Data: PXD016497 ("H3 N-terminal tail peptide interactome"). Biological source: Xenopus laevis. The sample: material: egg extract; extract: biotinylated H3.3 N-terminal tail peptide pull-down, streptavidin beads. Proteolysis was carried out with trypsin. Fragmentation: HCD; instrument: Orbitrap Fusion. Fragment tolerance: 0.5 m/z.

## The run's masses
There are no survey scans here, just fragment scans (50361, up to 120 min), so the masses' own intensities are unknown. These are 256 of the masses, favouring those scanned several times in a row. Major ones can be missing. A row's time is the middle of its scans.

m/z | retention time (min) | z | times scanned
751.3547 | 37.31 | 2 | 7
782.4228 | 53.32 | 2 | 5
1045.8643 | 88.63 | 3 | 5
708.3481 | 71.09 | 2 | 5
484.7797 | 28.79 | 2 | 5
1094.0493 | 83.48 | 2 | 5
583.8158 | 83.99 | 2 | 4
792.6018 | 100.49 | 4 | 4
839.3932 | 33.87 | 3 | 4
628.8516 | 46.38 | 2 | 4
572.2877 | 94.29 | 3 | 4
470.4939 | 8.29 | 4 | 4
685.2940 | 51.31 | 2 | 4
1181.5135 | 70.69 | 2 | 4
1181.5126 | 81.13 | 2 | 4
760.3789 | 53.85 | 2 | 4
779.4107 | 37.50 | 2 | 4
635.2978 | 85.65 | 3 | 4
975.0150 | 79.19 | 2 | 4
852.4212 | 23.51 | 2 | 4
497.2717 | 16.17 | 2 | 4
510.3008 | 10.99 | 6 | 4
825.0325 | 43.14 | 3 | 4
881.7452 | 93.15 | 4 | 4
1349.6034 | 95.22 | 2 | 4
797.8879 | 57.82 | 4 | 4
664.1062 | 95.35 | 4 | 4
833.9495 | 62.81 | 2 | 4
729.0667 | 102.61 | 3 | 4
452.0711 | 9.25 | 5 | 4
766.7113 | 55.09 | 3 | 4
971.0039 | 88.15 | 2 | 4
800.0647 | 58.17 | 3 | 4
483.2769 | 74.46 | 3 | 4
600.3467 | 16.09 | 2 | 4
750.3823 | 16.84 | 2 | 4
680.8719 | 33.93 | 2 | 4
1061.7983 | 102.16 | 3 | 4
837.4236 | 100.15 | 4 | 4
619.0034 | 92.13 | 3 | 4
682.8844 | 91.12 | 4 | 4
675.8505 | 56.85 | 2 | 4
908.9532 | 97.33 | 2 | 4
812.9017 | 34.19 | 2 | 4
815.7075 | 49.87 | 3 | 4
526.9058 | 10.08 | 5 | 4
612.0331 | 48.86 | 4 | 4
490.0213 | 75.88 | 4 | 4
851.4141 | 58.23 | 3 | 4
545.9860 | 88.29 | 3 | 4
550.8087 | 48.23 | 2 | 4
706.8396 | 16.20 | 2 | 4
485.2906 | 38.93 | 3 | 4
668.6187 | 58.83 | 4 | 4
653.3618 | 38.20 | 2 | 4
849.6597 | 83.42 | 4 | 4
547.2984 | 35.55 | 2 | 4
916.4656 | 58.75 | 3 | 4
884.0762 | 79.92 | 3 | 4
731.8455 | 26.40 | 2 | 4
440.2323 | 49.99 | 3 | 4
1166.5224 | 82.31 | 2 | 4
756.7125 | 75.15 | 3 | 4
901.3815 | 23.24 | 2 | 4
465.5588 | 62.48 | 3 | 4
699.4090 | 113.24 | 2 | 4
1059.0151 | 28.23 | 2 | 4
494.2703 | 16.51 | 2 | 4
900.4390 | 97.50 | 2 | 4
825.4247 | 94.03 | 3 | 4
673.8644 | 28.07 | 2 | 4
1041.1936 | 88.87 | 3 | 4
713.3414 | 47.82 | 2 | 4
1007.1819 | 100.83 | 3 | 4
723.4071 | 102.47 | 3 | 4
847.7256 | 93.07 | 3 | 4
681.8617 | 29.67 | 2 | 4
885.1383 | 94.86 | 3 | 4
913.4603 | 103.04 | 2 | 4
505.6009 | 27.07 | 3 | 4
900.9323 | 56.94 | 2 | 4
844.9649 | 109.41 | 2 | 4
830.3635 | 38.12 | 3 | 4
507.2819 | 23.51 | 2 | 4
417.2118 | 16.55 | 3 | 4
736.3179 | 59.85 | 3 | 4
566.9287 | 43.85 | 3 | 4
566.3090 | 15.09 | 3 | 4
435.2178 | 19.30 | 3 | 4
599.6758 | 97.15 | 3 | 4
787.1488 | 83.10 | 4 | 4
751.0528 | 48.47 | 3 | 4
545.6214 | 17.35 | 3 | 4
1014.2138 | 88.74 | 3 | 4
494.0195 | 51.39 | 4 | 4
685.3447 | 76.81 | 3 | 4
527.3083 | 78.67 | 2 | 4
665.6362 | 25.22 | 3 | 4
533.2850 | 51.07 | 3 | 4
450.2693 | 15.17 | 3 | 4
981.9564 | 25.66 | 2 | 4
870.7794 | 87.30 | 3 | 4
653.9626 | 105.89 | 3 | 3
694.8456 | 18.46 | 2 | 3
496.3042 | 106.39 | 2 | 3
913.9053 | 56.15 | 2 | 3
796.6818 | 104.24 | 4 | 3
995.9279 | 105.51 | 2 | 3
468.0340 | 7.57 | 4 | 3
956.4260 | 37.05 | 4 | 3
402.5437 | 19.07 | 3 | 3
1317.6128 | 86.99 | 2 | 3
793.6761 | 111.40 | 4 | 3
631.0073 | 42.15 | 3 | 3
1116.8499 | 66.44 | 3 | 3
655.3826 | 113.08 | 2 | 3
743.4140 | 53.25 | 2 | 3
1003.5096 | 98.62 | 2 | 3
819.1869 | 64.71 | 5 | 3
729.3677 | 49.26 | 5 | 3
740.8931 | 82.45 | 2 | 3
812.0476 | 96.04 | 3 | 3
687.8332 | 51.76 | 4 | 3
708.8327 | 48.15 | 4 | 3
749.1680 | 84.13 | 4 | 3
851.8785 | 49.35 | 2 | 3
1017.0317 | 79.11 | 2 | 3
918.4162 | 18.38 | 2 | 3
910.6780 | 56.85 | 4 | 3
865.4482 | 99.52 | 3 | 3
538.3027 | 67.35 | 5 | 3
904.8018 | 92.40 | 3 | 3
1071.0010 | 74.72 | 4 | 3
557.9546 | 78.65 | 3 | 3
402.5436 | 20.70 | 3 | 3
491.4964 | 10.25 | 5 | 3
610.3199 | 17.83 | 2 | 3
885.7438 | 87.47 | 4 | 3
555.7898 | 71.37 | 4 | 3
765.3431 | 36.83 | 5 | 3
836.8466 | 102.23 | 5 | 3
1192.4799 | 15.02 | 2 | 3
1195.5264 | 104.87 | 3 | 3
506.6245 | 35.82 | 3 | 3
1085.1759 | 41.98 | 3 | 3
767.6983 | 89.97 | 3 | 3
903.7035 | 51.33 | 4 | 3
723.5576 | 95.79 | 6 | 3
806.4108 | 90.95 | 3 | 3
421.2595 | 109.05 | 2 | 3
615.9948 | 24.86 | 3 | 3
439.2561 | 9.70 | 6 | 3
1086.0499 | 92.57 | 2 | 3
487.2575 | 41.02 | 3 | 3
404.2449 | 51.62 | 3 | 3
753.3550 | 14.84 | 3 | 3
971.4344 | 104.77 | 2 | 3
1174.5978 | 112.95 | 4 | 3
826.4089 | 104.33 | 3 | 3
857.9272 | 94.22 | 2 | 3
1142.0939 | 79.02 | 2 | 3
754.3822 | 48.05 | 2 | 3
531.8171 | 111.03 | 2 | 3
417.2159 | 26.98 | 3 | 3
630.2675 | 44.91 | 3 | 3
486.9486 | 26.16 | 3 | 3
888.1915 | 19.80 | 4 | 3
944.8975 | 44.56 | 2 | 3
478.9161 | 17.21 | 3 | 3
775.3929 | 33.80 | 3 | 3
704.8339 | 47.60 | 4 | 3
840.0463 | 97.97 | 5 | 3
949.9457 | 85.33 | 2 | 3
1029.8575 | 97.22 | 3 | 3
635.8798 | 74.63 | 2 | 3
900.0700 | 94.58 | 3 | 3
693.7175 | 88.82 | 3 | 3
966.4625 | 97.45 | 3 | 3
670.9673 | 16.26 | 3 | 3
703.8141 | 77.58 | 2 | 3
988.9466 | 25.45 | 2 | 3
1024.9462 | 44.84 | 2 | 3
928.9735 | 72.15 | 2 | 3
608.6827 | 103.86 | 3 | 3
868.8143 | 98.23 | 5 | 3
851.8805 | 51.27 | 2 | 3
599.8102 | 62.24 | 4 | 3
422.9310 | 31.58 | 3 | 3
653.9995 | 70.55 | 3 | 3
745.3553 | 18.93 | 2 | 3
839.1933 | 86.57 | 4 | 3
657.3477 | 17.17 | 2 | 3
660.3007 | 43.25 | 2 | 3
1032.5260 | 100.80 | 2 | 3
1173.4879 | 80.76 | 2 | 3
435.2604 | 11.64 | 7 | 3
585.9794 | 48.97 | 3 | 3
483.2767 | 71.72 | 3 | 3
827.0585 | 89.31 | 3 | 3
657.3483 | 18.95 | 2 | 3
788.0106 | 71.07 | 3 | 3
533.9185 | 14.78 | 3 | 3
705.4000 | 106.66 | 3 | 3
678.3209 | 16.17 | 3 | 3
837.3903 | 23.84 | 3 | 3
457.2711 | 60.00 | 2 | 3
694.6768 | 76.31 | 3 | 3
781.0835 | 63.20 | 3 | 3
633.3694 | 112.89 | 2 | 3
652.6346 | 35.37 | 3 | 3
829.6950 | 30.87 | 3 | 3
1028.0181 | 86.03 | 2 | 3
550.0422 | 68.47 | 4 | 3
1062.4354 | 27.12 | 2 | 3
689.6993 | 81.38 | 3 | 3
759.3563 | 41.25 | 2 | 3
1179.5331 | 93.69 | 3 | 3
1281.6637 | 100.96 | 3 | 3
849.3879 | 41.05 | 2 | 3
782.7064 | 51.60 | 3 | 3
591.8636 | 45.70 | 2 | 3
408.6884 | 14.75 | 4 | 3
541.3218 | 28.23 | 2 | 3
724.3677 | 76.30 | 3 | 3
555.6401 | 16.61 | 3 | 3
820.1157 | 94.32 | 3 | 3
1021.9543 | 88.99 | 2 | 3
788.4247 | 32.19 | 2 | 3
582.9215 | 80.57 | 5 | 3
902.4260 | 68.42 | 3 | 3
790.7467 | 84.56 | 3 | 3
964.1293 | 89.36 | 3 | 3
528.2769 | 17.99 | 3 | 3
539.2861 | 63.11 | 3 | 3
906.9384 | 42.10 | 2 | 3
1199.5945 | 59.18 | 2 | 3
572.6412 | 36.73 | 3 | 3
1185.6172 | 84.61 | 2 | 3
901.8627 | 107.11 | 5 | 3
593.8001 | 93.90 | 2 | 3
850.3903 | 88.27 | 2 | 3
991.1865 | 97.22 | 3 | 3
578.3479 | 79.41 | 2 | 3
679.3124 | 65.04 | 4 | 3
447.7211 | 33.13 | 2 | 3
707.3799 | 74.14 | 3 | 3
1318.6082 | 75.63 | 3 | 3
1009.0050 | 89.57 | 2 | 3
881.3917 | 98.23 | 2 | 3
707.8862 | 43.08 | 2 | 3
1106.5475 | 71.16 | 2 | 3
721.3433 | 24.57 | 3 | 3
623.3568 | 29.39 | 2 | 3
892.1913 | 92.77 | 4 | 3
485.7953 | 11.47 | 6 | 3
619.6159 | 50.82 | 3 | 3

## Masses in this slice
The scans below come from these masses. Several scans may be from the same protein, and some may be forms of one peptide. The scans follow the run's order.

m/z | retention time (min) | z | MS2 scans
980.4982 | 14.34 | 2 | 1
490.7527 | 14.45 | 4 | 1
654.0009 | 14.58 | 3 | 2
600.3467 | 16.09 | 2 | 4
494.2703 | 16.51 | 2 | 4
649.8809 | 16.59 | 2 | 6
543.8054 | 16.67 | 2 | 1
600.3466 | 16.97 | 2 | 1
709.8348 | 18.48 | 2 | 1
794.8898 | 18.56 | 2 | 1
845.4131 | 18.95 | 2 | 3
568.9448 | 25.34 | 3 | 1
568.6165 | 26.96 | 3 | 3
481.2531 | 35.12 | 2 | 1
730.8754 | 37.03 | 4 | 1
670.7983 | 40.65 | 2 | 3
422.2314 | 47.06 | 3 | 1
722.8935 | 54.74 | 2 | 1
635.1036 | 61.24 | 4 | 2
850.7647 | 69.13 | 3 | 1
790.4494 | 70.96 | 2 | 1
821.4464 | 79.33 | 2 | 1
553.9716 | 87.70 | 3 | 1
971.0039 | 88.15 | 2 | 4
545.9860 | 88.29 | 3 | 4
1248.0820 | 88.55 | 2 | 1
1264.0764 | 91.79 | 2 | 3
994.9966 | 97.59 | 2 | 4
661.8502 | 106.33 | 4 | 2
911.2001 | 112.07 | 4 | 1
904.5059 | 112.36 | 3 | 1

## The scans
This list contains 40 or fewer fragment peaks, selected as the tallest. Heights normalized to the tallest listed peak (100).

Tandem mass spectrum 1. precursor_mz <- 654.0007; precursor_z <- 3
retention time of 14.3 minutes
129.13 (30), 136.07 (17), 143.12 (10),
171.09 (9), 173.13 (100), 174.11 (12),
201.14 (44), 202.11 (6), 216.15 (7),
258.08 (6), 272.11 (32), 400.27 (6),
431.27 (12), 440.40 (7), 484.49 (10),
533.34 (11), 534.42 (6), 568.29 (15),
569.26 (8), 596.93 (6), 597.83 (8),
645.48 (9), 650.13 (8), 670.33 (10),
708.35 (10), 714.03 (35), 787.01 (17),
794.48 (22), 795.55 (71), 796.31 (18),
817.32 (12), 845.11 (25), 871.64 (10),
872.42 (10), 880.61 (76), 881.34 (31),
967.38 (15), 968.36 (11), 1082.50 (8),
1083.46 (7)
What each peak is:
173.13: a2
880.61: y15^2
795.55: y13^2
201.14: b2
714.03: y12^2
272.11: b3
129.13: y1-18 or y2-18^2
845.11: y14^2
136.07: imm(Y)
967.38: y8
568.29: y4
431.27: y3
968.36: y8+i
484.49: y8^2
670.33: y11^2
871.64: y15-18^2
1082.50: y9
216.15: y3^2
1083.46: y9+i
258.08: y2-17
596.93: y10-18^2
Peptide: TVAVYSEQDTGQIHRQK
Est. probability: 99%
Other contenders: nothing close
Source protein: Pyruvate carboxylase (LOC108715122, A0A1L8GCZ4)

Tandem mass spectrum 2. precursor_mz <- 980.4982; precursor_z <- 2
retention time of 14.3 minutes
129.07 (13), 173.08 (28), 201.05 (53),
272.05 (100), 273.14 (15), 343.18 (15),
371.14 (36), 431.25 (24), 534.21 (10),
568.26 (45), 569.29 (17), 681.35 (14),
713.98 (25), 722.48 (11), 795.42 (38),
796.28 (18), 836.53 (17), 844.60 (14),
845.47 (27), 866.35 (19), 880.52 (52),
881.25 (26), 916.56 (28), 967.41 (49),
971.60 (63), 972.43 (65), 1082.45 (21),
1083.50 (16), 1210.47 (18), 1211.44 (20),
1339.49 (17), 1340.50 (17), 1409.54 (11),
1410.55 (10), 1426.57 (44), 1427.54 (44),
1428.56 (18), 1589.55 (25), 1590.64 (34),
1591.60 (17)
Same neutral mass as scan 1, in a different charge state and at about the same time. Shared peaks include that scan's b3, y3, y4, y8, y9, y12^2, y13^2 and y15^2.
What each peak is:
272.05: b3
972.43: parent-17^2
971.60: parent-18^2
201.05: b2
880.52: y15^2
967.41: y8
568.26: y4
1426.57: y12
1427.54: y12+i
795.42: y13^2
371.14: b4
173.08: a2
713.98: y12^2
1589.55: y13
431.25: y3
1082.45: y9
866.35: y7
1210.47: y10
569.29: y4+i
1339.49: y11
1340.50: y11+i
1083.50: y9+i
343.18: a4
681.35: y5
129.07: y1-18
1409.54: y12-17
1410.55: y12-17+i
534.21: b5
Peptide: TVAVYSEQDTGQIHRQK
Est. probability: 99%
Other contenders: nothing close
Source protein: Pyruvate carboxylase (LOC108715122, A0A1L8GCZ4)

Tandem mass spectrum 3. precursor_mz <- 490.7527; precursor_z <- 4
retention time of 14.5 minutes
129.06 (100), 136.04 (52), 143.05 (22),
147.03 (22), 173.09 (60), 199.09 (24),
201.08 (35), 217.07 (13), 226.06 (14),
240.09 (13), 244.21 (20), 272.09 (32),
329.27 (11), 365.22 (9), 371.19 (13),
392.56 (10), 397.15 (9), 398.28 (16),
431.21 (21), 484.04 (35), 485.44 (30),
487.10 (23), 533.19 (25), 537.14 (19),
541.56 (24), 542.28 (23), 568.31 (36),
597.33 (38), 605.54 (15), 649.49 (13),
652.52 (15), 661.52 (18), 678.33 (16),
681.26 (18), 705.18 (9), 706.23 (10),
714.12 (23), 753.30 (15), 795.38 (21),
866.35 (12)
Same neutral mass as scan 2, at another charge and at about the same time. The peaks in common include that scan's b3, b4, y3, y4, y5, y7, y12^2 and y13^2.
What each peak is:
129.06: y1-18
173.09: a2
136.04: imm(Y)
568.31: y4
201.08: b2
484.04: y8^2
272.09: b3
714.12: y12^2
542.28: y9^2
147.03: y1
795.38: y13^2
431.21: y3
244.21: a3
681.26: y5
605.54: b16^3 or y10^2
371.19: b4
866.35: y7
Peptide: TVAVYSEQDTGQIHRQK
Est. probability: 99%
Other contenders: nothing close
Source protein: Pyruvate carboxylase (LOC108715122, A0A1L8GCZ4)

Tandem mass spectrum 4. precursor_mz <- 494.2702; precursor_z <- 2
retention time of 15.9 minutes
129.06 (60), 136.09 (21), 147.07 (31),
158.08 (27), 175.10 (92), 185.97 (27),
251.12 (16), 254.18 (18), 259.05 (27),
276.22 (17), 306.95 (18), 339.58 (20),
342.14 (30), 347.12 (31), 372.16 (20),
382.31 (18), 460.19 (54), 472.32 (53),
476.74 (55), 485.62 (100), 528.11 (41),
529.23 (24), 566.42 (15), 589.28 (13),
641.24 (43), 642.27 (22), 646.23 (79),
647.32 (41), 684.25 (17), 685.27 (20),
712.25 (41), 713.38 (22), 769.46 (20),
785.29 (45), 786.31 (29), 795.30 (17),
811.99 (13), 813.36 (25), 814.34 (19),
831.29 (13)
What each peak is:
175.10: y1
646.23: y6
460.19: y4
641.24: b6
528.11: b5
647.32: y6+i
712.25: b7
347.12: y3
342.14: b3
185.97: b2
259.05: y2-17
158.08: a2 or y1-17
813.36: b8
713.38: b7+i
642.27: b6+i
795.30: b8-18
276.22: y2
684.25: a7
589.28: y5
Peptide: ANRGEIATR
Est. probability: 99%
Other contenders: nothing close
Source protein: Pyruvate carboxylase (LOC108715122, A0A1L8GCZ4)

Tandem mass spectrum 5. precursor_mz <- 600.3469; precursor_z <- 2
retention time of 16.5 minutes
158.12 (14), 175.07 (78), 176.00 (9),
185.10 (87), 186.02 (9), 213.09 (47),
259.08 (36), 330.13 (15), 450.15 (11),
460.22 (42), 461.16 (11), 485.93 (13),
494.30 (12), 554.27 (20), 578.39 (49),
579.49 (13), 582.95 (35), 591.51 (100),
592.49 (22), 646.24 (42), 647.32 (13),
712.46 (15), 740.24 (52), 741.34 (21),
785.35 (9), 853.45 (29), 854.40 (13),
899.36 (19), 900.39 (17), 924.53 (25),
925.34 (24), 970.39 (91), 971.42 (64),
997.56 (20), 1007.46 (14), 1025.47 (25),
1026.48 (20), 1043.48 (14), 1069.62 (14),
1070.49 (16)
Compared with scan 4, the neutral mass is about 212.15 Da heavier. Recurring here: that scan's y1, y4 and y6. Moved by the same mass: that scan's b3 to 554.27 (b5 here), b5 to 740.24 (b7 here), b6 to 853.45 (b8 here), b7 to 924.53 (b9 here), b8 to 1025.47 (b10 here).
What each peak is:
591.51: parent-18^2
185.10: a2
175.07: y1
740.24: b7
213.09: b2
460.22: y4
646.24: y6
259.08: y2-17
853.45: b8
924.53: b9
1025.47: b10
741.34: b7+i
554.27: b5
1026.48: b10+i
997.56: a10
899.36: y8-17
330.13: y3-17
158.12: y1-17
1007.46: b10-18
647.32: y6+i
854.40: b8+i
494.30: y9^2
461.16: y4+i
785.35: y7-17
Peptide: LVANRGEIATR
Est. probability: 99%
Other contenders: nothing close
Source protein: Pyruvate carboxylase (LOC108715122, A0A1L8GCZ4)

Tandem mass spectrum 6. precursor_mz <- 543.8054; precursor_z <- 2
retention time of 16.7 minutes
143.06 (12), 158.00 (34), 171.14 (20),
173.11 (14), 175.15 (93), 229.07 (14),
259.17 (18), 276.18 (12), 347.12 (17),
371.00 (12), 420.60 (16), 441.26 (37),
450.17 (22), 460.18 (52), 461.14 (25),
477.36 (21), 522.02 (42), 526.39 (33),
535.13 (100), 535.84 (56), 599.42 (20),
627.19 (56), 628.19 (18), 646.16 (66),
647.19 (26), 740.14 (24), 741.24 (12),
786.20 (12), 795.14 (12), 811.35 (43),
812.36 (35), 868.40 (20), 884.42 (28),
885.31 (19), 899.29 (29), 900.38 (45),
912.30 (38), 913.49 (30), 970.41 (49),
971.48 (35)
Relative to scan 4, this peptide measures about 99.07 Da heavier. Recurring here: scan 4's y1, y2, y3, y4 and y6. Moved by the same mass: scan 4's b3 to 441.26 (b4 here), b5 to 627.19 (b6 here), b6 to 740.14 (b7 here), b7 to 811.35 (b8 here), b8 to 912.30 (b9 here).
What each peak is:
175.15: y1
646.16: y6
627.19: b6
460.18: y4
811.35: b8
912.30: b9
441.26: b4
899.29: y8-17
884.42: a9
647.19: y6+i
740.14: b7
171.14: b2
259.17: y2-17
628.19: b6+i
347.12: y3
741.24: b7+i
143.06: a2
276.18: y2
Peptide: VANRGEIATR
Est. probability: 99%
Other contenders: nothing close
Source protein: Pyruvate carboxylase (LOC108715122, A0A1L8GCZ4)

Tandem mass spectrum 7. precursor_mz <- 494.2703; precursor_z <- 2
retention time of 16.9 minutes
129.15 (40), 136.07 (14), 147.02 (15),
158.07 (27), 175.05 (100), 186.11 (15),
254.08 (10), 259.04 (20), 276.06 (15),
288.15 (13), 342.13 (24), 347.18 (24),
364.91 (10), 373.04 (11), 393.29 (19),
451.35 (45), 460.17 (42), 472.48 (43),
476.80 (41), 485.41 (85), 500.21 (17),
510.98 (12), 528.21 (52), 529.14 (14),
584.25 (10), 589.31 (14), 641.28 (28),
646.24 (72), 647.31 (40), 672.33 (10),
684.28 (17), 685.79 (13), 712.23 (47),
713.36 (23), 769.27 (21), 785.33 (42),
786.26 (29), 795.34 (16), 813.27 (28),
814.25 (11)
The same precursor as scan 4. The peaks in common include scan 4's b7, b8, y1, y2, y3, y4, y5 and y6.
What each peak is:
175.05: y1
485.41: parent-18^2
646.24: y6
528.21: b5
712.23: b7
460.17: y4
785.33: y7-17 or a8
647.31: y6+i
813.27: b8
641.28: b6
158.07: a2 or y1-17
347.18: y3
342.13: b3
713.36: b7+i
259.04: y2-17
500.21: a5
684.28: a7
795.34: b8-18
186.11: b2
276.06: y2
589.31: y5
529.14: b5+i
814.25: b8+i
Peptide: ANRGEIATR
Est. probability: 99%
Other contenders: nothing close
Source protein: Pyruvate carboxylase (LOC108715122, A0A1L8GCZ4)

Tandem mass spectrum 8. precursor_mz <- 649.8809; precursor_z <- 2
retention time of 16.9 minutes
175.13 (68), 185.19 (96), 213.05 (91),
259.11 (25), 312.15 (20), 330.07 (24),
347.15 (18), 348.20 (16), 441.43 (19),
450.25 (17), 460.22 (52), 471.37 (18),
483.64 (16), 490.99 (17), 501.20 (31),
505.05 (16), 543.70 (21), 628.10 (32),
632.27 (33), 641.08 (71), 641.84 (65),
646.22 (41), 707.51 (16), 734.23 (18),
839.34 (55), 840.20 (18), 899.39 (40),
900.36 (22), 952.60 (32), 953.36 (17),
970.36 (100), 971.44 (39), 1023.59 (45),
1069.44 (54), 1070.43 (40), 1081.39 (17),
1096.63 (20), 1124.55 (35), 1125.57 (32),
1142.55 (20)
Against scan 5, this peptide measures about 99.07 Da heavier. The peaks in common include scan 5's y1, y4 and y6. Moved by the same mass: scan 5's b2 to 312.15 (b3 here), b7 to 839.34 (b8 here), b8 to 952.60 (b9 here), b9 to 1023.59 (b10 here), b10 to 1124.55 (b11 here).
What each peak is:
185.19: a2
213.05: b2
641.08: parent-18^2
175.13: y1
839.34: b8
460.22: y4
1023.59: b10
646.22: y6
1124.55: b11
952.60: b9
259.11: y2-17
330.07: y3-17
543.70: y10^2
312.15: b3
1096.63: a11
840.20: b8+i
347.15: y3
Peptide: VLVANRGEIATR
Est. probability: 99%
Other contenders: nothing close
Source protein: Pyruvate carboxylase (LOC108715122, A0A1L8GCZ4)

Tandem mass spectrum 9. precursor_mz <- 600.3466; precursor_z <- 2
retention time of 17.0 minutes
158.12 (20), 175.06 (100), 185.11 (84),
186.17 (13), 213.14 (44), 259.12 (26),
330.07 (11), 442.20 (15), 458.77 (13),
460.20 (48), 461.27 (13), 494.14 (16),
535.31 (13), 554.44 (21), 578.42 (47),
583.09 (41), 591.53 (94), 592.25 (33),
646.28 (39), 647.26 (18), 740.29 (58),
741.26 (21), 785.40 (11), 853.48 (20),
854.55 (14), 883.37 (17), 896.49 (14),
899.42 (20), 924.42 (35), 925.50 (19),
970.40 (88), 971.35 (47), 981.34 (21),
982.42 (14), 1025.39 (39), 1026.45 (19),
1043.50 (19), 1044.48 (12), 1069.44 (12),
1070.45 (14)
The same precursor as scan 5. The peaks in common include scan 5's b7, b8, b9, b10, y1, y4, y6 and y9^2.
What each peak is:
175.06: y1
591.53: parent-18^2
185.11: a2
740.29: b7
460.20: y4
213.14: b2
646.28: y6
1025.39: b10
924.42: b9
592.25: parent-17^2
259.12: y2-17
554.44: b5
741.26: b7+i
899.42: y8-17
158.12: y1-17
853.48: b8
925.50: b9+i
1026.45: b10+i
647.26: y6+i
494.14: y9^2
442.20: y4-18
854.55: b8+i
896.49: a9
461.27: y4+i
458.77: y8^2
1069.44: y10-17
330.07: y3-17
785.40: y7-17
Peptide: LVANRGEIATR
Est. probability: 99%
Other contenders: nothing close
Source protein: Pyruvate carboxylase (LOC108715122, A0A1L8GCZ4)

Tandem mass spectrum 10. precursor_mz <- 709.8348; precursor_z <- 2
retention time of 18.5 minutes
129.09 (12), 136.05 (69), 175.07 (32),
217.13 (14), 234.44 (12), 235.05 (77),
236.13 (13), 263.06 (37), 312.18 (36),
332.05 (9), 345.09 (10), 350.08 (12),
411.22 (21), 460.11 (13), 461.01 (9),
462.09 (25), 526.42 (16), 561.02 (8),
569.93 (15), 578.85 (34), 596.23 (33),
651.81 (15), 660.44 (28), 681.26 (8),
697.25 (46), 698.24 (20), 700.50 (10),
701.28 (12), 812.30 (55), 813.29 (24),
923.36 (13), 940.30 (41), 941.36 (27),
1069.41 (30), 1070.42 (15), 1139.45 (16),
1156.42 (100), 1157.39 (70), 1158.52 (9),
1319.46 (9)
What each peak is:
1156.42: y10
235.05: a2
1157.39: y10+i
136.05: imm(Y)
812.30: y7
697.25: y6
940.30: y8
263.06: b2
312.18: y2
578.85: y10^2
596.23: y5
175.07: y1
1069.41: y9
660.44: y11^2
941.36: y8+i
813.29: y7+i
411.22: y3
698.24: y6+i
1139.45: y10-17
1070.42: y9+i
923.36: y8-17
350.08: b3
1319.46: y11
332.05: b3-18
Peptide: VYSEQDTGQVHR
Est. probability: 99%
Other contenders: nothing close
Source protein: a variant or close relative of Pyruvate carboxylase (LOC108715122, A0A1L8GCZ4)

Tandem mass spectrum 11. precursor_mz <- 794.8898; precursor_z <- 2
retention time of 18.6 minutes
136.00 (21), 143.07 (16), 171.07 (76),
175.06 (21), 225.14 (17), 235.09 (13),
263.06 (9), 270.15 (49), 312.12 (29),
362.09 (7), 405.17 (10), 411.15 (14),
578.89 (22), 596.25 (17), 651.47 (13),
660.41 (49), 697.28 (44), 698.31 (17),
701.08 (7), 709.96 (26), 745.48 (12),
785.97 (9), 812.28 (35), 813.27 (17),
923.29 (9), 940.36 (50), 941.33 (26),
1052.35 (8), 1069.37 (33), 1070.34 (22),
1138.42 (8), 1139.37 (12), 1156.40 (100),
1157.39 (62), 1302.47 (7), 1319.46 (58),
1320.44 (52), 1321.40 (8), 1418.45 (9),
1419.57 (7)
Relative to scan 10, the neutral mass is about 170.11 Da heavier. Recurring here: that scan's y6, y7, y8, y9, y10, y10^2, y11 and y11^2.
What each peak is:
1156.40: y10
171.07: b2
1157.39: y10+i
1319.46: y11
1320.44: y11+i
940.36: y8
660.41: y11^2
270.15: b3
697.28: y6
812.28: y7
1069.37: y9
312.12: y2
941.33: y8+i
709.96: y12^2
578.89: y10^2
1070.34: y9+i
175.06: y1
136.00: imm(Y)
698.31: y6+i
813.27: y7+i
596.25: y5
143.07: a2
411.15: y3
1139.37: y10-17
745.48: y13^2
405.17: a4
1418.45: y12
785.97: parent-18^2
923.29: y8-17
1052.35: y9-17
1138.42: y10-18
1302.47: y11-17
1419.57: y12+i
Peptide: VAVYSEQDTGQVHR
Est. probability: 99%
Other contenders: nothing close
Source protein: a variant or close relative of Pyruvate carboxylase (LOC108715122, A0A1L8GCZ4)

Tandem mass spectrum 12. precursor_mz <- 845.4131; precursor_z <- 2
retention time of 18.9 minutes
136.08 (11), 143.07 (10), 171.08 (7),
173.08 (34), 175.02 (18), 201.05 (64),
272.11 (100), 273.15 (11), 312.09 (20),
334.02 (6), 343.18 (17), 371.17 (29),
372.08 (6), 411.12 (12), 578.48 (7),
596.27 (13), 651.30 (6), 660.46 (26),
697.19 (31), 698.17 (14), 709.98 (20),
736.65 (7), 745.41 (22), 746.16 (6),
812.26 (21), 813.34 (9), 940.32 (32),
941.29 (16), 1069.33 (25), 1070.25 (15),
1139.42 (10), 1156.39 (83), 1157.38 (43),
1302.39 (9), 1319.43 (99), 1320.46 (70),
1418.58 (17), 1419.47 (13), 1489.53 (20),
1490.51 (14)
Compared with scan 11, this peptide measures about 101.05 Da heavier. The peaks in common include scan 11's y9, y10, y10^2, y11, y11^2, y12, y12^2 and y13^2. Moved by the same mass: scan 11's b2 to 272.11 (b3 here), b3 to 371.17 (b4 here).
What each peak is:
272.11: b3
1319.43: y11
1156.39: y10
1320.46: y11+i
201.05: b2
1157.38: y10+i
173.08: a2
940.32: y8
697.19: y6
371.17: b4
660.46: y11^2
1069.33: y9
745.41: y13^2
812.26: y7
312.09: y2
1489.53: y13
709.98: y12^2
175.02: y1
1418.58: y12
343.18: a4
941.29: y8+i
1070.25: y9+i
1490.51: y13+i
698.17: y6+i
596.27: y5
1419.47: y12+i
411.12: y3
136.08: imm(Y)
1139.42: y10-17
1302.39: y11-17
813.34: y7+i
578.48: y10^2
372.08: b4+i
651.30: y11-18^2
Peptide: TVAVYSEQDTGQVHR
Est. probability: 99%
Other contenders: nothing close
Source protein: a variant or close relative of Pyruvate carboxylase (LOC108715122, A0A1L8GCZ4)

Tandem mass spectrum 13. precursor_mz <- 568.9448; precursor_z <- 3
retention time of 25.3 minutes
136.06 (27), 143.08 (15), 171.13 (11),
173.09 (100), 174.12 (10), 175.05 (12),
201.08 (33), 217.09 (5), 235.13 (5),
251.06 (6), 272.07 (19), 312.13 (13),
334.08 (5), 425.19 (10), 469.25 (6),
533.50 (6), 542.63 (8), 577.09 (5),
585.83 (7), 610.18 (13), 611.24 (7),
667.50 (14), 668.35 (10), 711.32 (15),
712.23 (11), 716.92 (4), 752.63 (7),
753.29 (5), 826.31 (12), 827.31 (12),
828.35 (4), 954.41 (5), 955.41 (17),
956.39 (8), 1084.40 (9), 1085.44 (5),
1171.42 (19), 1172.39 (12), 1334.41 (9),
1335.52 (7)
Against scan 1, the neutral mass is about 255.17 Da lighter. Recurring here: scan 1's b2 and b3. Moved by the same mass, divided by the ion's charge: that scan's y11^2 to 542.63 (y9^2 here), y13^2 to 667.50 (y11^2 here), y15^2 to 752.63 (y13^2 here).
What each peak is:
173.09: a2
201.08: b2
136.06: imm(Y)
1171.42: y10
272.07: b3
955.41: y8
711.32: y6
667.50: y11^2
312.13: y2
610.18: y5
175.05: y1
1172.39: y10+i
826.31: y7
425.19: y3
1334.41: y11
1084.40: y9
542.63: y9^2
956.39: y8+i
1335.52: y11+i
752.63: y13^2
469.25: y8-18^2
1085.44: y9+i
Peptide: TVAVYSEQ(deam)DTGQIHR
Est. probability: 85%
Other contenders: TVAVYSEQDTGQ(deam)IHR (confidence 10%)
Source protein: Pyruvate carboxylase (LOC108715122, A0A1L8GCZ4)

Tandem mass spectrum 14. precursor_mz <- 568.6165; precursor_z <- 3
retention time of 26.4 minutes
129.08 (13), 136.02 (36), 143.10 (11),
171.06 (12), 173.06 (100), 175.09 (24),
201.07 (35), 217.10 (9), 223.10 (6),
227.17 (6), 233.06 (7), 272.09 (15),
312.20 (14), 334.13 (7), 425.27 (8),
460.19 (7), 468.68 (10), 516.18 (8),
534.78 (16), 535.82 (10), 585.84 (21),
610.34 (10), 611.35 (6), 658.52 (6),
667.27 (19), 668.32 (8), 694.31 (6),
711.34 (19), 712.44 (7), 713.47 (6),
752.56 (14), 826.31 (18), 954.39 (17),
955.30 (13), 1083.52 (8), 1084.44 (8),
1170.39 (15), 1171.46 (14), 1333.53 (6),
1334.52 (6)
Against scan 13, this peptide measures about 0.98 Da lighter. The peaks in common include that scan's y1, y2, y3, y5, y6, y7, y11^2 and y13^2.
What each peak is:
173.06: a2
136.02: imm(Y)
201.07: b2
175.09: y1
585.84: y10^2
711.34: y6
667.27: y11^2
826.31: y7
954.39: y8
272.09: b3
1170.39: y10
312.20: y2
752.56: y13^2
955.30: y8+i
468.68: y8-18^2
610.34: y5
425.27: y3
1083.52: y9
516.18: b5-18
712.44: y6+i
694.31: y6-17
1333.53: y11
Peptide: TVAVYSEQDTGQIHR
Est. probability: 99%
Other contenders: nothing close
Source protein: Pyruvate carboxylase (LOC108715122, A0A1L8GCZ4)

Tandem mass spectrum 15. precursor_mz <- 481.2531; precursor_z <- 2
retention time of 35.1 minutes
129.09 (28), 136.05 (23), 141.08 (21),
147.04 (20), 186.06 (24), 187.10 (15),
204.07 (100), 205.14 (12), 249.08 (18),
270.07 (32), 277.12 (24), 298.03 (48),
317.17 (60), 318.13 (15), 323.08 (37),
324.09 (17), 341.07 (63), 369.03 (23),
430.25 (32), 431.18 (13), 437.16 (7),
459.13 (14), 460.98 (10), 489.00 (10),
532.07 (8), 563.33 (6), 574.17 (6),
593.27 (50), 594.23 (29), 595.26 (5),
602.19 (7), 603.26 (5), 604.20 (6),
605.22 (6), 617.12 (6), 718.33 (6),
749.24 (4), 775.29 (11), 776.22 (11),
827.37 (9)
What each peak is:
204.07: y2
317.17: y3
593.27: y5
298.03: b3
430.25: y4
270.07: a3
129.09: y1-18
186.06: y2-18
369.03: b4
136.05: imm(Y)
147.04: y1
775.29: y7
532.07: b5
Peptide: ADE(-h2o)AYLIGK
Est. probability: 70%
Other contenders: AD(-h2o)EAYLIGK (confidence 20%)
Source protein: Pyruvate carboxylase (LOC108715122, A0A1L8GCZ4)

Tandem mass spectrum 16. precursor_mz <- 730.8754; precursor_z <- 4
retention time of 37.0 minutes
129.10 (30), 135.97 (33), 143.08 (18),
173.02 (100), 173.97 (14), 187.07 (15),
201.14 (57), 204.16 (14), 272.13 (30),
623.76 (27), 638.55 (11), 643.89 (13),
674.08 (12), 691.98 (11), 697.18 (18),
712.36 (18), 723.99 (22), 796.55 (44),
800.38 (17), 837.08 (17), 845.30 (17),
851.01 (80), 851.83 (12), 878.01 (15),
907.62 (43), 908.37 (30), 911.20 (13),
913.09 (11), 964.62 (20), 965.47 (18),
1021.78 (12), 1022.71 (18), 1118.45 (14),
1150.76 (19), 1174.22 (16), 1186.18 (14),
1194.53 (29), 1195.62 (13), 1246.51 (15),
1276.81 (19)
Compared with scan 2, this peptide measures about 960.49 Da heavier. Recurring here: that scan's b2 and b3. Shifted by that mass, divided by the ion's charge: that scan's y12^2 to 1194.53 (y21^2 here).
What each peak is:
173.02: a2
851.01: y22^3
201.14: b2
796.55: y21^3
907.62: b16^2 or y24^3
135.97: imm(Y)
908.37: y8
129.10: y1-18
272.13: b3
1194.53: y21^2
964.62: y17^2
1150.76: y20^2
697.18: b13^2
1246.51: b22^2
187.07: y2-17
204.16: y2
Peptide: TVAVYSEQDTGQIHRQKADEAYLIGK
Est. probability: 90%
Other contenders: nothing close
Source protein: Pyruvate carboxylase (LOC108715122, A0A1L8GCZ4)

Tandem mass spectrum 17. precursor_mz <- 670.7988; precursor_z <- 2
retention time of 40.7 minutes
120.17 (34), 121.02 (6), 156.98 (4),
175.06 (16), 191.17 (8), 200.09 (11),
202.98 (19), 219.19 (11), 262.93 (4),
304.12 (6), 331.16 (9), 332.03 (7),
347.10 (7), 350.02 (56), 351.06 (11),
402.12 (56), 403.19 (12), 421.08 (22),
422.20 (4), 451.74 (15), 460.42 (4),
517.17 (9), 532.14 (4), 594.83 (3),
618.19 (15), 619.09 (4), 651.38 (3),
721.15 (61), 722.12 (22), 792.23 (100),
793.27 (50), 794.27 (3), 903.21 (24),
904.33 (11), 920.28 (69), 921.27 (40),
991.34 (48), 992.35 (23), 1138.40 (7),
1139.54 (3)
What each peak is:
792.23: y8
920.28: y9
721.15: y7
350.02: b3
402.12: y4
793.27: y8+i
991.34: y10
921.27: y9+i
120.17: imm(F)
903.21: y9-17
992.35: y10+i
722.12: y7+i
421.08: b4
202.98: b2
175.06: y1
451.74: y9-18^2
618.19: y6
403.19: y4+i
904.33: y9-17+i
351.06: b3+i
331.16: y3
517.17: y5
156.98: y1-18
619.09: y6+i
422.20: b4+i
532.14: b5-17
Peptide: SDFAQACTDAGVR
Est. probability: 99%
Other contenders: nothing close
Source protein: Pyruvate carboxylase (LOC108715122, A0A1L8GCZ4)

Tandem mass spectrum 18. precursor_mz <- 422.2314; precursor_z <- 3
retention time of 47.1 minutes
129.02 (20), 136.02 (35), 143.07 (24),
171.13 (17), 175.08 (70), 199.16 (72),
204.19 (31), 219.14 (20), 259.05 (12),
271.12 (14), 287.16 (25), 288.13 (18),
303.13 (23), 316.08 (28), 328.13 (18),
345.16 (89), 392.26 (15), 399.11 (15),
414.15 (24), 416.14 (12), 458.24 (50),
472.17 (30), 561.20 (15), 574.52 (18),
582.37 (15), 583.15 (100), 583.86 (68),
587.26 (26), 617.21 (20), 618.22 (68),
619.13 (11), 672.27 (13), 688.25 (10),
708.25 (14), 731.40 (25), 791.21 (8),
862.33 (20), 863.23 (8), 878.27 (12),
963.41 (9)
What each peak is:
583.15: y10^2
345.16: y3
175.08: y1
458.24: y4
587.26: y5
862.33: y8
219.14: a2
288.13: y2
328.13: y3-17
271.12: y2-17
416.14: parent-18^3
688.25: y6
791.21: y7
863.23: y8+i
Peptide: VFRACTELGIR
Est. probability: 99%
Other contenders: nothing close
Source protein: Pyruvate carboxylase (LOC108715122, A0A1L8GCZ4)

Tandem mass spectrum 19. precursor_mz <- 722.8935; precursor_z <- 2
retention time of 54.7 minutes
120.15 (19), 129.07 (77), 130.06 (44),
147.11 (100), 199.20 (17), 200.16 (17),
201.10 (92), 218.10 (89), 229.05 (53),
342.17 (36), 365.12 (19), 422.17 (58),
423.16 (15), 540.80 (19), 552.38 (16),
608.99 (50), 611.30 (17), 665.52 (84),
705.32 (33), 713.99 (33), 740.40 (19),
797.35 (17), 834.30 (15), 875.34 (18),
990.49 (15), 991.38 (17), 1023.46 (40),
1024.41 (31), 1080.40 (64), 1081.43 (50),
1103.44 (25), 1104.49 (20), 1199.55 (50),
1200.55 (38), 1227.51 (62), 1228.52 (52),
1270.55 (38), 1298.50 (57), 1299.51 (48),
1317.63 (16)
What each peak is:
147.11: y1
201.10: a2
218.10: y2
665.52: y12^2
129.07: y1-18
1080.40: b10
1227.51: b11
422.17: y4
1298.50: b12
229.05: b2
1228.52: b11+i
1081.43: b10+i
608.99: y11^2
1299.51: b12+i
1023.46: b9
342.17: b3
713.99: parent-18^2
705.32: y7
1024.41: b9+i
1103.44: y10
1104.49: y10+i
740.40: b6
540.80: b10^2
365.12: y3
120.15: imm(F)
611.30: b5
797.35: b7
552.38: y10^2
990.49: y9
834.30: y8
423.16: y4+i
Peptide: DILLREGPEGFAK
Est. probability: 99%
Other contenders: nothing close
Source protein: a variant or close relative of Pyruvate carboxylase (LOC108715122, A0A1L8GCZ4)

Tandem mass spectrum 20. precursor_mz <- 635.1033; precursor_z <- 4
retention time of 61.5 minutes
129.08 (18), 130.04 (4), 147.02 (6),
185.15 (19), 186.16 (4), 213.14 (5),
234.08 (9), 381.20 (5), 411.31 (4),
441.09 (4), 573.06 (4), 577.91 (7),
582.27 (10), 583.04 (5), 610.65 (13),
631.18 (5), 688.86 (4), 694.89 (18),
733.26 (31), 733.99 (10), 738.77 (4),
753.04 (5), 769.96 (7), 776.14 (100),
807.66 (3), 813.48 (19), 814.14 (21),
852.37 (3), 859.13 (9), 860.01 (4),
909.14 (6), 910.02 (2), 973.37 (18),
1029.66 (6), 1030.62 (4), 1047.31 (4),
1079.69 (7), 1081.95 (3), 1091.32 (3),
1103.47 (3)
What each peak is:
776.14: y21^3
733.26: y20^3
185.15: a2
813.48: y22^3
694.89: y19^3
129.08: y1-18
582.27: y11^2
859.13: b16^2
234.08: y2
147.02: y1
213.14: b2
381.20: y3
411.31: y7^2
Peptide: VLKDLPRIEGRPGATLPPMDFSK
Est. probability: 99%
Other contenders: nothing close
Source protein: a variant or close relative of Pyruvate carboxylase (LOC108715122, A0A1L8GCZ4)

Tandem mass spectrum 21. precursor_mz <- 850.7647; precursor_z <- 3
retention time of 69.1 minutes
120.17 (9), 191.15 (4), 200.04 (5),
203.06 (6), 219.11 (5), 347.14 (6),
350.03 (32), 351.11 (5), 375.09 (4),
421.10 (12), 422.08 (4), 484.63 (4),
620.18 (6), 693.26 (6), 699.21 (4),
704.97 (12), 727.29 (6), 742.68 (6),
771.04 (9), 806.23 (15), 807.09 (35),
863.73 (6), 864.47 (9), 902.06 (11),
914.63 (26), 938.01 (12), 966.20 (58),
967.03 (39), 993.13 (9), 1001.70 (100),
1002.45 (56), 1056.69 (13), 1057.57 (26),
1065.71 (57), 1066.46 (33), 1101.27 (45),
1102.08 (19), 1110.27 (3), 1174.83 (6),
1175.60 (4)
Against scan 17, this peptide measures about 1209.69 Da heavier. Recurring here: that scan's b2, b3 and b4.
What each peak is:
1001.70: y19^2
966.20: y18^2
1065.71: y20^2
1101.27: y21^2
1066.46: b21-18^2 or b21-17^2
350.03: b3
914.63: y17^2
806.23: b8-18 or y15^2
1056.69: y20-18^2
421.10: b4
120.17: imm(F)
771.04: y14^2
864.47: y16^2
203.06: b2
742.68: y13^2
693.26: y12^2
620.18: b6
727.29: y6
1174.83: y22^2
351.11: b3+i
422.08: b4+i
484.63: y9^2
Peptide: SDFAQACTDAGVRFIGPSPEVVRK
Est. probability: 99%
Other contenders: nothing close
Source protein: Pyruvate carboxylase (LOC108715122, A0A1L8GCZ4)

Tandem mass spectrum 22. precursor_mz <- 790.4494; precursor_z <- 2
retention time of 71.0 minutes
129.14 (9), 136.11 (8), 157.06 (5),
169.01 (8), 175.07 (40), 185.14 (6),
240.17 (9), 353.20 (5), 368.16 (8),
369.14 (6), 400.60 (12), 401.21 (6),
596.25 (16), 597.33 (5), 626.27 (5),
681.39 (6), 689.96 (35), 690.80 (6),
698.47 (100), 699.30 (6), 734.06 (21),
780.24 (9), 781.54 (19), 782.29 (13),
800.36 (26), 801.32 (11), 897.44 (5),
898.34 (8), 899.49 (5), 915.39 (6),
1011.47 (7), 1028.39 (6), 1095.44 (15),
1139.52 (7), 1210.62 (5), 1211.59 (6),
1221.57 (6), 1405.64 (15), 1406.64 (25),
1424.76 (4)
What each peak is:
698.47: y12^2
175.07: y1
800.36: y6
734.06: y13^2
781.54: parent-18^2
1405.64: b13
801.32: y6+i
780.24: b8
898.34: y7-17
1011.47: y8-17
1139.52: y9-17
185.14: b2
915.39: y7
1028.39: y8
1210.62: y10-17
899.49: y7-17+i
897.44: y7-18
353.20: b4
Peptide: IAPAAQLDLQLRDR
Est. probability: 99%
Other contenders: nothing close
Source protein: a variant or close relative of Pyruvate carboxylase (LOC108715122, A0A1L8GCZ4)

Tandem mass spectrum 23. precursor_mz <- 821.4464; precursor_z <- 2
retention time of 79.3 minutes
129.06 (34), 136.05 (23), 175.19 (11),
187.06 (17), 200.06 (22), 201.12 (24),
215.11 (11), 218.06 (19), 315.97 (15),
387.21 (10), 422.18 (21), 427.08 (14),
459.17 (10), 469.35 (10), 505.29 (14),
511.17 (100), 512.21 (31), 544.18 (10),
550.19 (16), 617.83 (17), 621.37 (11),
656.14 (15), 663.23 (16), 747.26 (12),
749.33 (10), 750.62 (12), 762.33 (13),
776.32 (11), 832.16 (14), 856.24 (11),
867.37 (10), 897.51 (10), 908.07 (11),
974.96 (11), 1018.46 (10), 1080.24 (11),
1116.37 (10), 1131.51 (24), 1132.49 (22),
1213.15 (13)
What each peak is:
511.17: y5
512.21: y5+i
1131.51: b11
201.12: y2-17
136.05: imm(Y)
200.06: y2-18
218.06: y2
187.06: b2
663.23: b6
550.19: b5
315.97: b3
776.32: b7
387.21: b4
1018.46: b10
Peptide: ADEAYLIGKGLPPVQA
Est. probability: 99%
Other contenders: nothing close
Source protein: Pyruvate carboxylase (LOC108715122, A0A1L8GCZ4)

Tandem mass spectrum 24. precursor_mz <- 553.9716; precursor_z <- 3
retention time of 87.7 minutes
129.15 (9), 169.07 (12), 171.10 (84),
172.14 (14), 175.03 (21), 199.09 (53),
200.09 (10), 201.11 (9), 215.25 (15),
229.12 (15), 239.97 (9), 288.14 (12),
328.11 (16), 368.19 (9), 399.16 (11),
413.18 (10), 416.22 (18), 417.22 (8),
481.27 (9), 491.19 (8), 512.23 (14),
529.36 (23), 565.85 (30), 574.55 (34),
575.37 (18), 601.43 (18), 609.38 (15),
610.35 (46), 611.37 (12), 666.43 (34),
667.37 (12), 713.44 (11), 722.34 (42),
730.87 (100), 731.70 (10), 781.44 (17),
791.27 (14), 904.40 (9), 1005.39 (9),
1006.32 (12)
What each peak is:
171.10: a2
199.09: b2
610.35: y11^2
722.34: y13-18^2
574.55: y10^2
565.85: y10-18^2 or b11^2
529.36: y4
175.03: y1
416.22: y3
601.43: y11-18^2
781.44: y6
328.11: b3
609.38: b6
512.23: b5
288.14: y2
399.16: y3-17
413.18: a4
491.19: y8^2
Peptide: VVEIAPAAQLDLQLR with an aluminium ion in place of three protons (+23.958 Da); the site is not settled
Est. probability: 90%
Other contenders: nothing close
Source protein: a variant or close relative of Pyruvate carboxylase (LOC108715122, A0A1L8GCZ4)

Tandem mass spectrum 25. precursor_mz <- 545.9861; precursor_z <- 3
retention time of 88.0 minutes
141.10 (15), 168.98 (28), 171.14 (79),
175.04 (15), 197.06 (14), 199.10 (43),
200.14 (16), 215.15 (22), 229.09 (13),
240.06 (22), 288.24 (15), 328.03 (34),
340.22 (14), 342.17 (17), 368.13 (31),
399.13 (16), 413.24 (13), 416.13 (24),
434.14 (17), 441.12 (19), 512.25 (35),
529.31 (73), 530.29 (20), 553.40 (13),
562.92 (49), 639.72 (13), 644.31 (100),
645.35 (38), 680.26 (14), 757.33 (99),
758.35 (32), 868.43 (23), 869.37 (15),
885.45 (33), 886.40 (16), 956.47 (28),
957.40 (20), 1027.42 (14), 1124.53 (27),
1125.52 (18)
Relative to scan 24, this peptide measures about 23.96 Da lighter. Recurring here: that scan's b2, b3, b5, y1, y2, y3 and y4. Shifted by that mass, divided by the ion's charge: that scan's y6 to 757.33, y10^2 to 562.92.
What each peak is:
644.31: y5
757.33: y6
171.14: a2
529.31: y4
562.92: y10^2
199.10: b2
645.35: y5+i
512.25: b5
328.03: b3
885.45: y7
758.35: y6+i
956.47: y8
1124.53: y10
416.13: y3
868.43: y7-17
957.40: y8+i
530.29: y4+i
441.12: b4
1125.52: y10+i
434.14: y7-18^2
886.40: y7+i
399.13: y3-17
869.37: y7-17+i
288.24: y2
175.04: y1
680.26: b7
1027.42: y9
413.24: a4
Peptide: VVEIAPAAQLDLQLR
Est. probability: 99%
Other contenders: nothing close
Source protein: a variant or close relative of Pyruvate carboxylase (LOC108715122, A0A1L8GCZ4)

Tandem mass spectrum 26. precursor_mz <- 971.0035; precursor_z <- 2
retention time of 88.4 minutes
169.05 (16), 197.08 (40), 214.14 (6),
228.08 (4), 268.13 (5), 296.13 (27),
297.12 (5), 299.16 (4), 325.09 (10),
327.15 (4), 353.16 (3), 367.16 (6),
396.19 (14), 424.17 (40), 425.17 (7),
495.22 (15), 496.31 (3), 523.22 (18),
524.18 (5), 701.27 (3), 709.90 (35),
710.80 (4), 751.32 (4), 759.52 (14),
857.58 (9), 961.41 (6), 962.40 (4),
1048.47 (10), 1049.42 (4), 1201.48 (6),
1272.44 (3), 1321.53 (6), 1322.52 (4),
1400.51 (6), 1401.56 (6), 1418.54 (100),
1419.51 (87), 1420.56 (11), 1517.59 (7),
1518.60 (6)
What each peak is:
1418.54: y14
1419.51: y14+i
424.17: b5
709.90: y14^2
523.22: b6
495.22: a6
759.52: y15^2
396.19: a5
325.09: b4
1048.47: y10
857.58: y17^2
1517.59: y15
425.17: b5+i
961.41: y9
1400.51: y14-18
1518.60: y15+i
1321.53: y13
524.18: b6+i
1049.42: y10+i
228.08: b3
751.32: y7
1322.52: y13+i
Peptide: AGVPVVPGTDSPISCLTEAK
Est. probability: 90%
Other contenders: nothing close
Source protein: Pyruvate carboxylase (LOC108715122, A0A1L8GCZ4)

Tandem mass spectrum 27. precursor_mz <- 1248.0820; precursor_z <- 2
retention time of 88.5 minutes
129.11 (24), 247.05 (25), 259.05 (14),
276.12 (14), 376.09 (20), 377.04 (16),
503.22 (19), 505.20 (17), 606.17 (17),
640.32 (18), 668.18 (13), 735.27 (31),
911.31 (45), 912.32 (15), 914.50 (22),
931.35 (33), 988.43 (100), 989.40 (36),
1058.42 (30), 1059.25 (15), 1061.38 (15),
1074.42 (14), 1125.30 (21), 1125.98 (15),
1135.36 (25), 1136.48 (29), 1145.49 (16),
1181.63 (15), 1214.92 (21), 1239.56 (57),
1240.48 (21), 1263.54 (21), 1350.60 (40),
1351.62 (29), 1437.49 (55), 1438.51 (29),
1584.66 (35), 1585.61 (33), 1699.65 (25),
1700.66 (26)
What each peak is: none
Peptide: no confident match

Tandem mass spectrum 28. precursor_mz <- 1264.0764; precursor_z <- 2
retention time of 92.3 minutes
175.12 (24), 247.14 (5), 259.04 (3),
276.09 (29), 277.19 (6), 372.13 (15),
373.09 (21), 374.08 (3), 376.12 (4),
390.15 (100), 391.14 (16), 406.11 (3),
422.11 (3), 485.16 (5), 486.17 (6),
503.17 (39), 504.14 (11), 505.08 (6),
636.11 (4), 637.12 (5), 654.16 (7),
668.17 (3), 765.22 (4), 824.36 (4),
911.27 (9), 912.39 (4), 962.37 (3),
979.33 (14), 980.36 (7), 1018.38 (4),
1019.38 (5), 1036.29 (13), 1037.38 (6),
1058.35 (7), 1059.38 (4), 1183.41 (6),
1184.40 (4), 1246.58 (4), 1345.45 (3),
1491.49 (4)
What each peak is:
390.15: y3
503.17: y4
276.09: y2
175.12: y1
373.09: y3-17
391.14: y3+i
372.13: y3-18
979.33: y8
1036.29: y9
504.14: y4+i
911.27: b7
654.16: y5
980.36: y8+i
1058.35: b8
1183.41: y10
1037.38: y9+i
486.17: y4-17
505.08: b4
1019.38: y9-17
485.16: y4-18
637.12: y5-17
247.14: b2
376.12: b3
912.39: b7+i
1018.38: y9-18
1184.40: y10+i
1491.49: b12
765.22: y6-18
1059.38: b8+i
636.11: y5-18
668.17: b5
962.37: y8-17
259.04: y2-17
374.08: y3-17+i
Peptide: VFEEYKDFGTQFGPVEC(triox)LNTR
Est. probability: 90%
Other contenders: nothing close
Source protein: a variant or close relative of Pyruvate carboxylase (LOC108715122, A0A1L8GCZ4)

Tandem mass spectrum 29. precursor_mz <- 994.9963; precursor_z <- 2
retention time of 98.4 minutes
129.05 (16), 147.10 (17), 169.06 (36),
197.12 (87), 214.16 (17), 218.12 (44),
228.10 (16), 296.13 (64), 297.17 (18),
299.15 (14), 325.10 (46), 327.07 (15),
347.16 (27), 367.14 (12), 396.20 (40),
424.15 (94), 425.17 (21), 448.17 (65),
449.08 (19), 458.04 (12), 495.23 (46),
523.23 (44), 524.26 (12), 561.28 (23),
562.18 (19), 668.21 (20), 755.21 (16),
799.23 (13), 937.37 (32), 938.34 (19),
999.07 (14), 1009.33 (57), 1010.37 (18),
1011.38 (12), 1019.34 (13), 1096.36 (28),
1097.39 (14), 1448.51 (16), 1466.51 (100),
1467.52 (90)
Relative to scan 26, this peptide measures about 47.99 Da heavier. The peaks in common include scan 26's b3, b4, b5 and b6. Shifted by that mass: that scan's y7 to 799.23, y9 to 1009.33, y10 to 1096.36, y14 to 1466.51.
What each peak is:
1466.51: y14
424.15: b5
1467.52: y14+i
448.17: y4
1009.33: y9
495.23: a6
325.10: b4
523.23: b6
218.12: y2
396.20: a5
1096.36: y10
347.16: y3
561.28: y5
425.17: b5+i
449.08: y4+i
1010.37: y9+i
147.10: y1
228.10: b3
129.05: b2 or y1-18
1448.51: y14-18
1097.39: y10+i
799.23: y7
524.26: b6+i
Peptide: AGVPVVPGTDSPISC(triox)LTEAK
Est. probability: 85%
Other contenders: something else (confidence 15%)
Source protein: Pyruvate carboxylase (LOC108715122, A0A1L8GCZ4)

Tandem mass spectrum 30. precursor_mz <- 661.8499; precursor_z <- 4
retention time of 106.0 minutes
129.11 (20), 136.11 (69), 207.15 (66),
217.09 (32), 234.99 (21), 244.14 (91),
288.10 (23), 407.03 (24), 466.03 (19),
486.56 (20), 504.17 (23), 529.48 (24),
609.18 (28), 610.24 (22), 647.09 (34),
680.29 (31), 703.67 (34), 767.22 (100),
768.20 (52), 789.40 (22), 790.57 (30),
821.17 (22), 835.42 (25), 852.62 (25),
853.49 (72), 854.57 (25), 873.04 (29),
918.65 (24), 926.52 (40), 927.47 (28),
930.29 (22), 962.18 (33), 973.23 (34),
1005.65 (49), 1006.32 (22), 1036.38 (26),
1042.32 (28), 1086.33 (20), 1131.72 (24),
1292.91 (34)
What each peak is:
767.22: y13^2
136.11: imm(Y)
207.15: a2
1005.65: y18^2
926.52: y16^2
1292.91: y10
703.67: y11^2
647.09: y10^2
962.18: y17^2
217.09: b2-18
529.48: y4
504.17: b5-18
789.40: y6
234.99: b2
Peptide: AYSEALSAFGNGALFVEKFIEKPR
Est. probability: 90%
Other contenders: nothing close
Source protein: Pyruvate carboxylase (LOC108715122, A0A1L8GCZ4)

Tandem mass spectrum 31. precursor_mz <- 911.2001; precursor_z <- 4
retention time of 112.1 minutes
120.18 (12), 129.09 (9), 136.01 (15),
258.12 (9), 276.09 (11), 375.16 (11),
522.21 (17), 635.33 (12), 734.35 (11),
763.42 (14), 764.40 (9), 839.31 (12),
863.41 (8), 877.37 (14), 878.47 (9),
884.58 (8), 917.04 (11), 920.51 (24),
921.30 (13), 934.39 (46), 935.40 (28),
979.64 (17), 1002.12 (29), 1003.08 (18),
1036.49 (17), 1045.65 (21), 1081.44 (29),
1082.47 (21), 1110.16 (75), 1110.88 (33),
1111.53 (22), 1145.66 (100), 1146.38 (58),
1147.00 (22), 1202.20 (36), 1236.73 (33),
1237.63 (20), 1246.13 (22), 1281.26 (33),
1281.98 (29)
What each peak is:
1145.66: b19^2
1110.16: b18^2
934.39: y9
1202.20: b20^2
1281.26: b22^2
1236.73: b21-18^2
1002.12: b16^2
1081.44: y10
935.40: y9+i
920.51: b15^2
1082.47: y10+i
1045.65: b17^2
979.64: b26^3
522.21: y4
1036.49: b17-18^2
136.01: imm(Y)
877.37: y8
763.42: y7
120.18: imm(F)
635.33: y5
276.09: y2
734.35: b6
375.16: y3
878.47: y8+i
258.12: y2-18
129.09: y1-18
863.41: b7
Peptide: VVRSYEELEENYTRAYSEALSAFGNGALFVEK
Est. probability: 99%
Other contenders: nothing close
Source protein: Pyruvate carboxylase (LOC108715122, A0A1L8GCZ4)

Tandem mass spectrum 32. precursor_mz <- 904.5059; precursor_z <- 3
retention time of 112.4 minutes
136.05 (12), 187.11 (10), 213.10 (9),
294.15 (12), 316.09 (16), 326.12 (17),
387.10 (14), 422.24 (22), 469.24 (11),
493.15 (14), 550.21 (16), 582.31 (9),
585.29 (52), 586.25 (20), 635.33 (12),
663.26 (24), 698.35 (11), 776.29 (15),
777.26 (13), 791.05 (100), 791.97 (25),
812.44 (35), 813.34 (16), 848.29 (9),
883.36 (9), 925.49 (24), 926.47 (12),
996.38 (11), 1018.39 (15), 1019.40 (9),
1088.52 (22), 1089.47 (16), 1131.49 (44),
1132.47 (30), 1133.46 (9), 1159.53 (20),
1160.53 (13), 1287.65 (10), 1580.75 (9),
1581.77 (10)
Relative to scan 23, this peptide measures about 1069.62 Da heavier. Recurring here: scan 23's b3, b4, b5, b6, b7, b10 and b11. Shifted by that mass: that scan's y2 to 1287.65 (y11 here), y5 to 1580.75 (y14 here).
What each peak is:
791.05: y14^2
585.29: y5
1131.49: b11
812.44: y7
1132.47: b11+i
663.26: b6
925.49: y8
1088.52: y9
1159.53: y10
586.25: y5+i
813.34: y7+i
316.09: b3
1089.47: y9+i
550.21: b5
1018.39: b10
776.29: b7
387.10: b4
1160.53: y10+i
926.47: y8+i
136.05: imm(Y)
698.35: y6
187.11: y3^2 or b2
1287.65: y11
1581.77: y14+i
1580.75: y14
1019.40: b10+i
Peptide: ADEAYLIGKGLPPVQAYLNIPDIIK
Est. probability: 99%
Other contenders: nothing close
Source protein: Pyruvate carboxylase (LOC108715122, A0A1L8GCZ4)

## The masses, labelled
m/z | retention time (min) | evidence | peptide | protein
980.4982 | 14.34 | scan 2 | TVAVYSEQDTGQIHRQK | Pyruvate carboxylase (A0A1L8GCZ4)
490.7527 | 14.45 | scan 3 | TVAVYSEQDTGQIHRQK | Pyruvate carboxylase (A0A1L8GCZ4)
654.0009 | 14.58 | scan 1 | TVAVYSEQDTGQIHRQK | Pyruvate carboxylase (A0A1L8GCZ4)
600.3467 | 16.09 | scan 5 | LVANRGEIATR | Pyruvate carboxylase (A0A1L8GCZ4)
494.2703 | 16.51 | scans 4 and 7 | ANRGEIATR | Pyruvate carboxylase (A0A1L8GCZ4)
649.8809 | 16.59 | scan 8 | VLVANRGEIATR | Pyruvate carboxylase (A0A1L8GCZ4)
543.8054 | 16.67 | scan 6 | VANRGEIATR | Pyruvate carboxylase (A0A1L8GCZ4)
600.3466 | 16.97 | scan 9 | LVANRGEIATR | Pyruvate carboxylase (A0A1L8GCZ4)
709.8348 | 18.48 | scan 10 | VYSEQDTGQVHR | a variant or close relative of Pyruvate carboxylase (A0A1L8GCZ4)
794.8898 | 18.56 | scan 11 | VAVYSEQDTGQVHR | a variant or close relative of Pyruvate carboxylase (A0A1L8GCZ4)
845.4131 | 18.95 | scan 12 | TVAVYSEQDTGQVHR | a variant or close relative of Pyruvate carboxylase (A0A1L8GCZ4)
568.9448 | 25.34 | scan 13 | TVAVYSEQ(deam)DTGQIHR (site uncertain) | Pyruvate carboxylase (A0A1L8GCZ4)
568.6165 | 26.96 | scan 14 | TVAVYSEQDTGQIHR | Pyruvate carboxylase (A0A1L8GCZ4)
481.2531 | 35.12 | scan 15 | ADE(-h2o)AYLIGK (site uncertain) | Pyruvate carboxylase (A0A1L8GCZ4)
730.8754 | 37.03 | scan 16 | TVAVYSEQDTGQIHRQKADEAYLIGK | Pyruvate carboxylase (A0A1L8GCZ4)
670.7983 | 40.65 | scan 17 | SDFAQACTDAGVR | Pyruvate carboxylase (A0A1L8GCZ4)
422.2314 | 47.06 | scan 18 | VFRACTELGIR | Pyruvate carboxylase (A0A1L8GCZ4)
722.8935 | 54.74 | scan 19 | DILLREGPEGFAK | a variant or close relative of Pyruvate carboxylase (A0A1L8GCZ4)
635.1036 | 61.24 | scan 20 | VLKDLPRIEGRPGATLPPMDFSK | a variant or close relative of Pyruvate carboxylase (A0A1L8GCZ4)
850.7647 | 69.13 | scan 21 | SDFAQACTDAGVRFIGPSPEVVRK | Pyruvate carboxylase (A0A1L8GCZ4)
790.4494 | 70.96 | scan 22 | IAPAAQLDLQLRDR | a variant or close relative of Pyruvate carboxylase (A0A1L8GCZ4)
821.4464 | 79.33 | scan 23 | ADEAYLIGKGLPPVQA | Pyruvate carboxylase (A0A1L8GCZ4)
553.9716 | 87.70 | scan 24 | VVEIAPAAQLDLQLR with an aluminium ion in place of three protons (+23.958 Da) (unlocalised) | a variant or close relative of Pyruvate carboxylase (A0A1L8GCZ4)
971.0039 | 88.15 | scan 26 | AGVPVVPGTDSPISCLTEAK | Pyruvate carboxylase (A0A1L8GCZ4)
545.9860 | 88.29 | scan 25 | VVEIAPAAQLDLQLR | a variant or close relative of Pyruvate carboxylase (A0A1L8GCZ4)
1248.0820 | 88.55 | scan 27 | no label | -
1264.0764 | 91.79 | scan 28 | VFEEYKDFGTQFGPVEC(triox)LNTR | a variant or close relative of Pyruvate carboxylase (A0A1L8GCZ4)
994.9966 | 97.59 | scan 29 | AGVPVVPGTDSPISC(triox)LTEAK | Pyruvate carboxylase (A0A1L8GCZ4)
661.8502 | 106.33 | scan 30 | AYSEALSAFGNGALFVEKFIEKPR | Pyruvate carboxylase (A0A1L8GCZ4)
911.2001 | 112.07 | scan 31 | VVRSYEELEENYTRAYSEALSAFGNGALFVEK | Pyruvate carboxylase (A0A1L8GCZ4)
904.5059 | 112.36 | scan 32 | ADEAYLIGKGLPPVQAYLNIPDIIK | Pyruvate carboxylase (A0A1L8GCZ4)

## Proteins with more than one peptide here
- Scans 1, 2, 3, 4, 5, 6, 7, 8, 9, 10, 11, 12, 13, 14, 15, 16, 17, 18, 19, 20, 21, 22, 23, 24, 25, 26, 28, 29, 30, 31 and 32: 24 peptides of Pyruvate carboxylase (LOC108715122, A0A1L8GCZ4) or of its close relatives.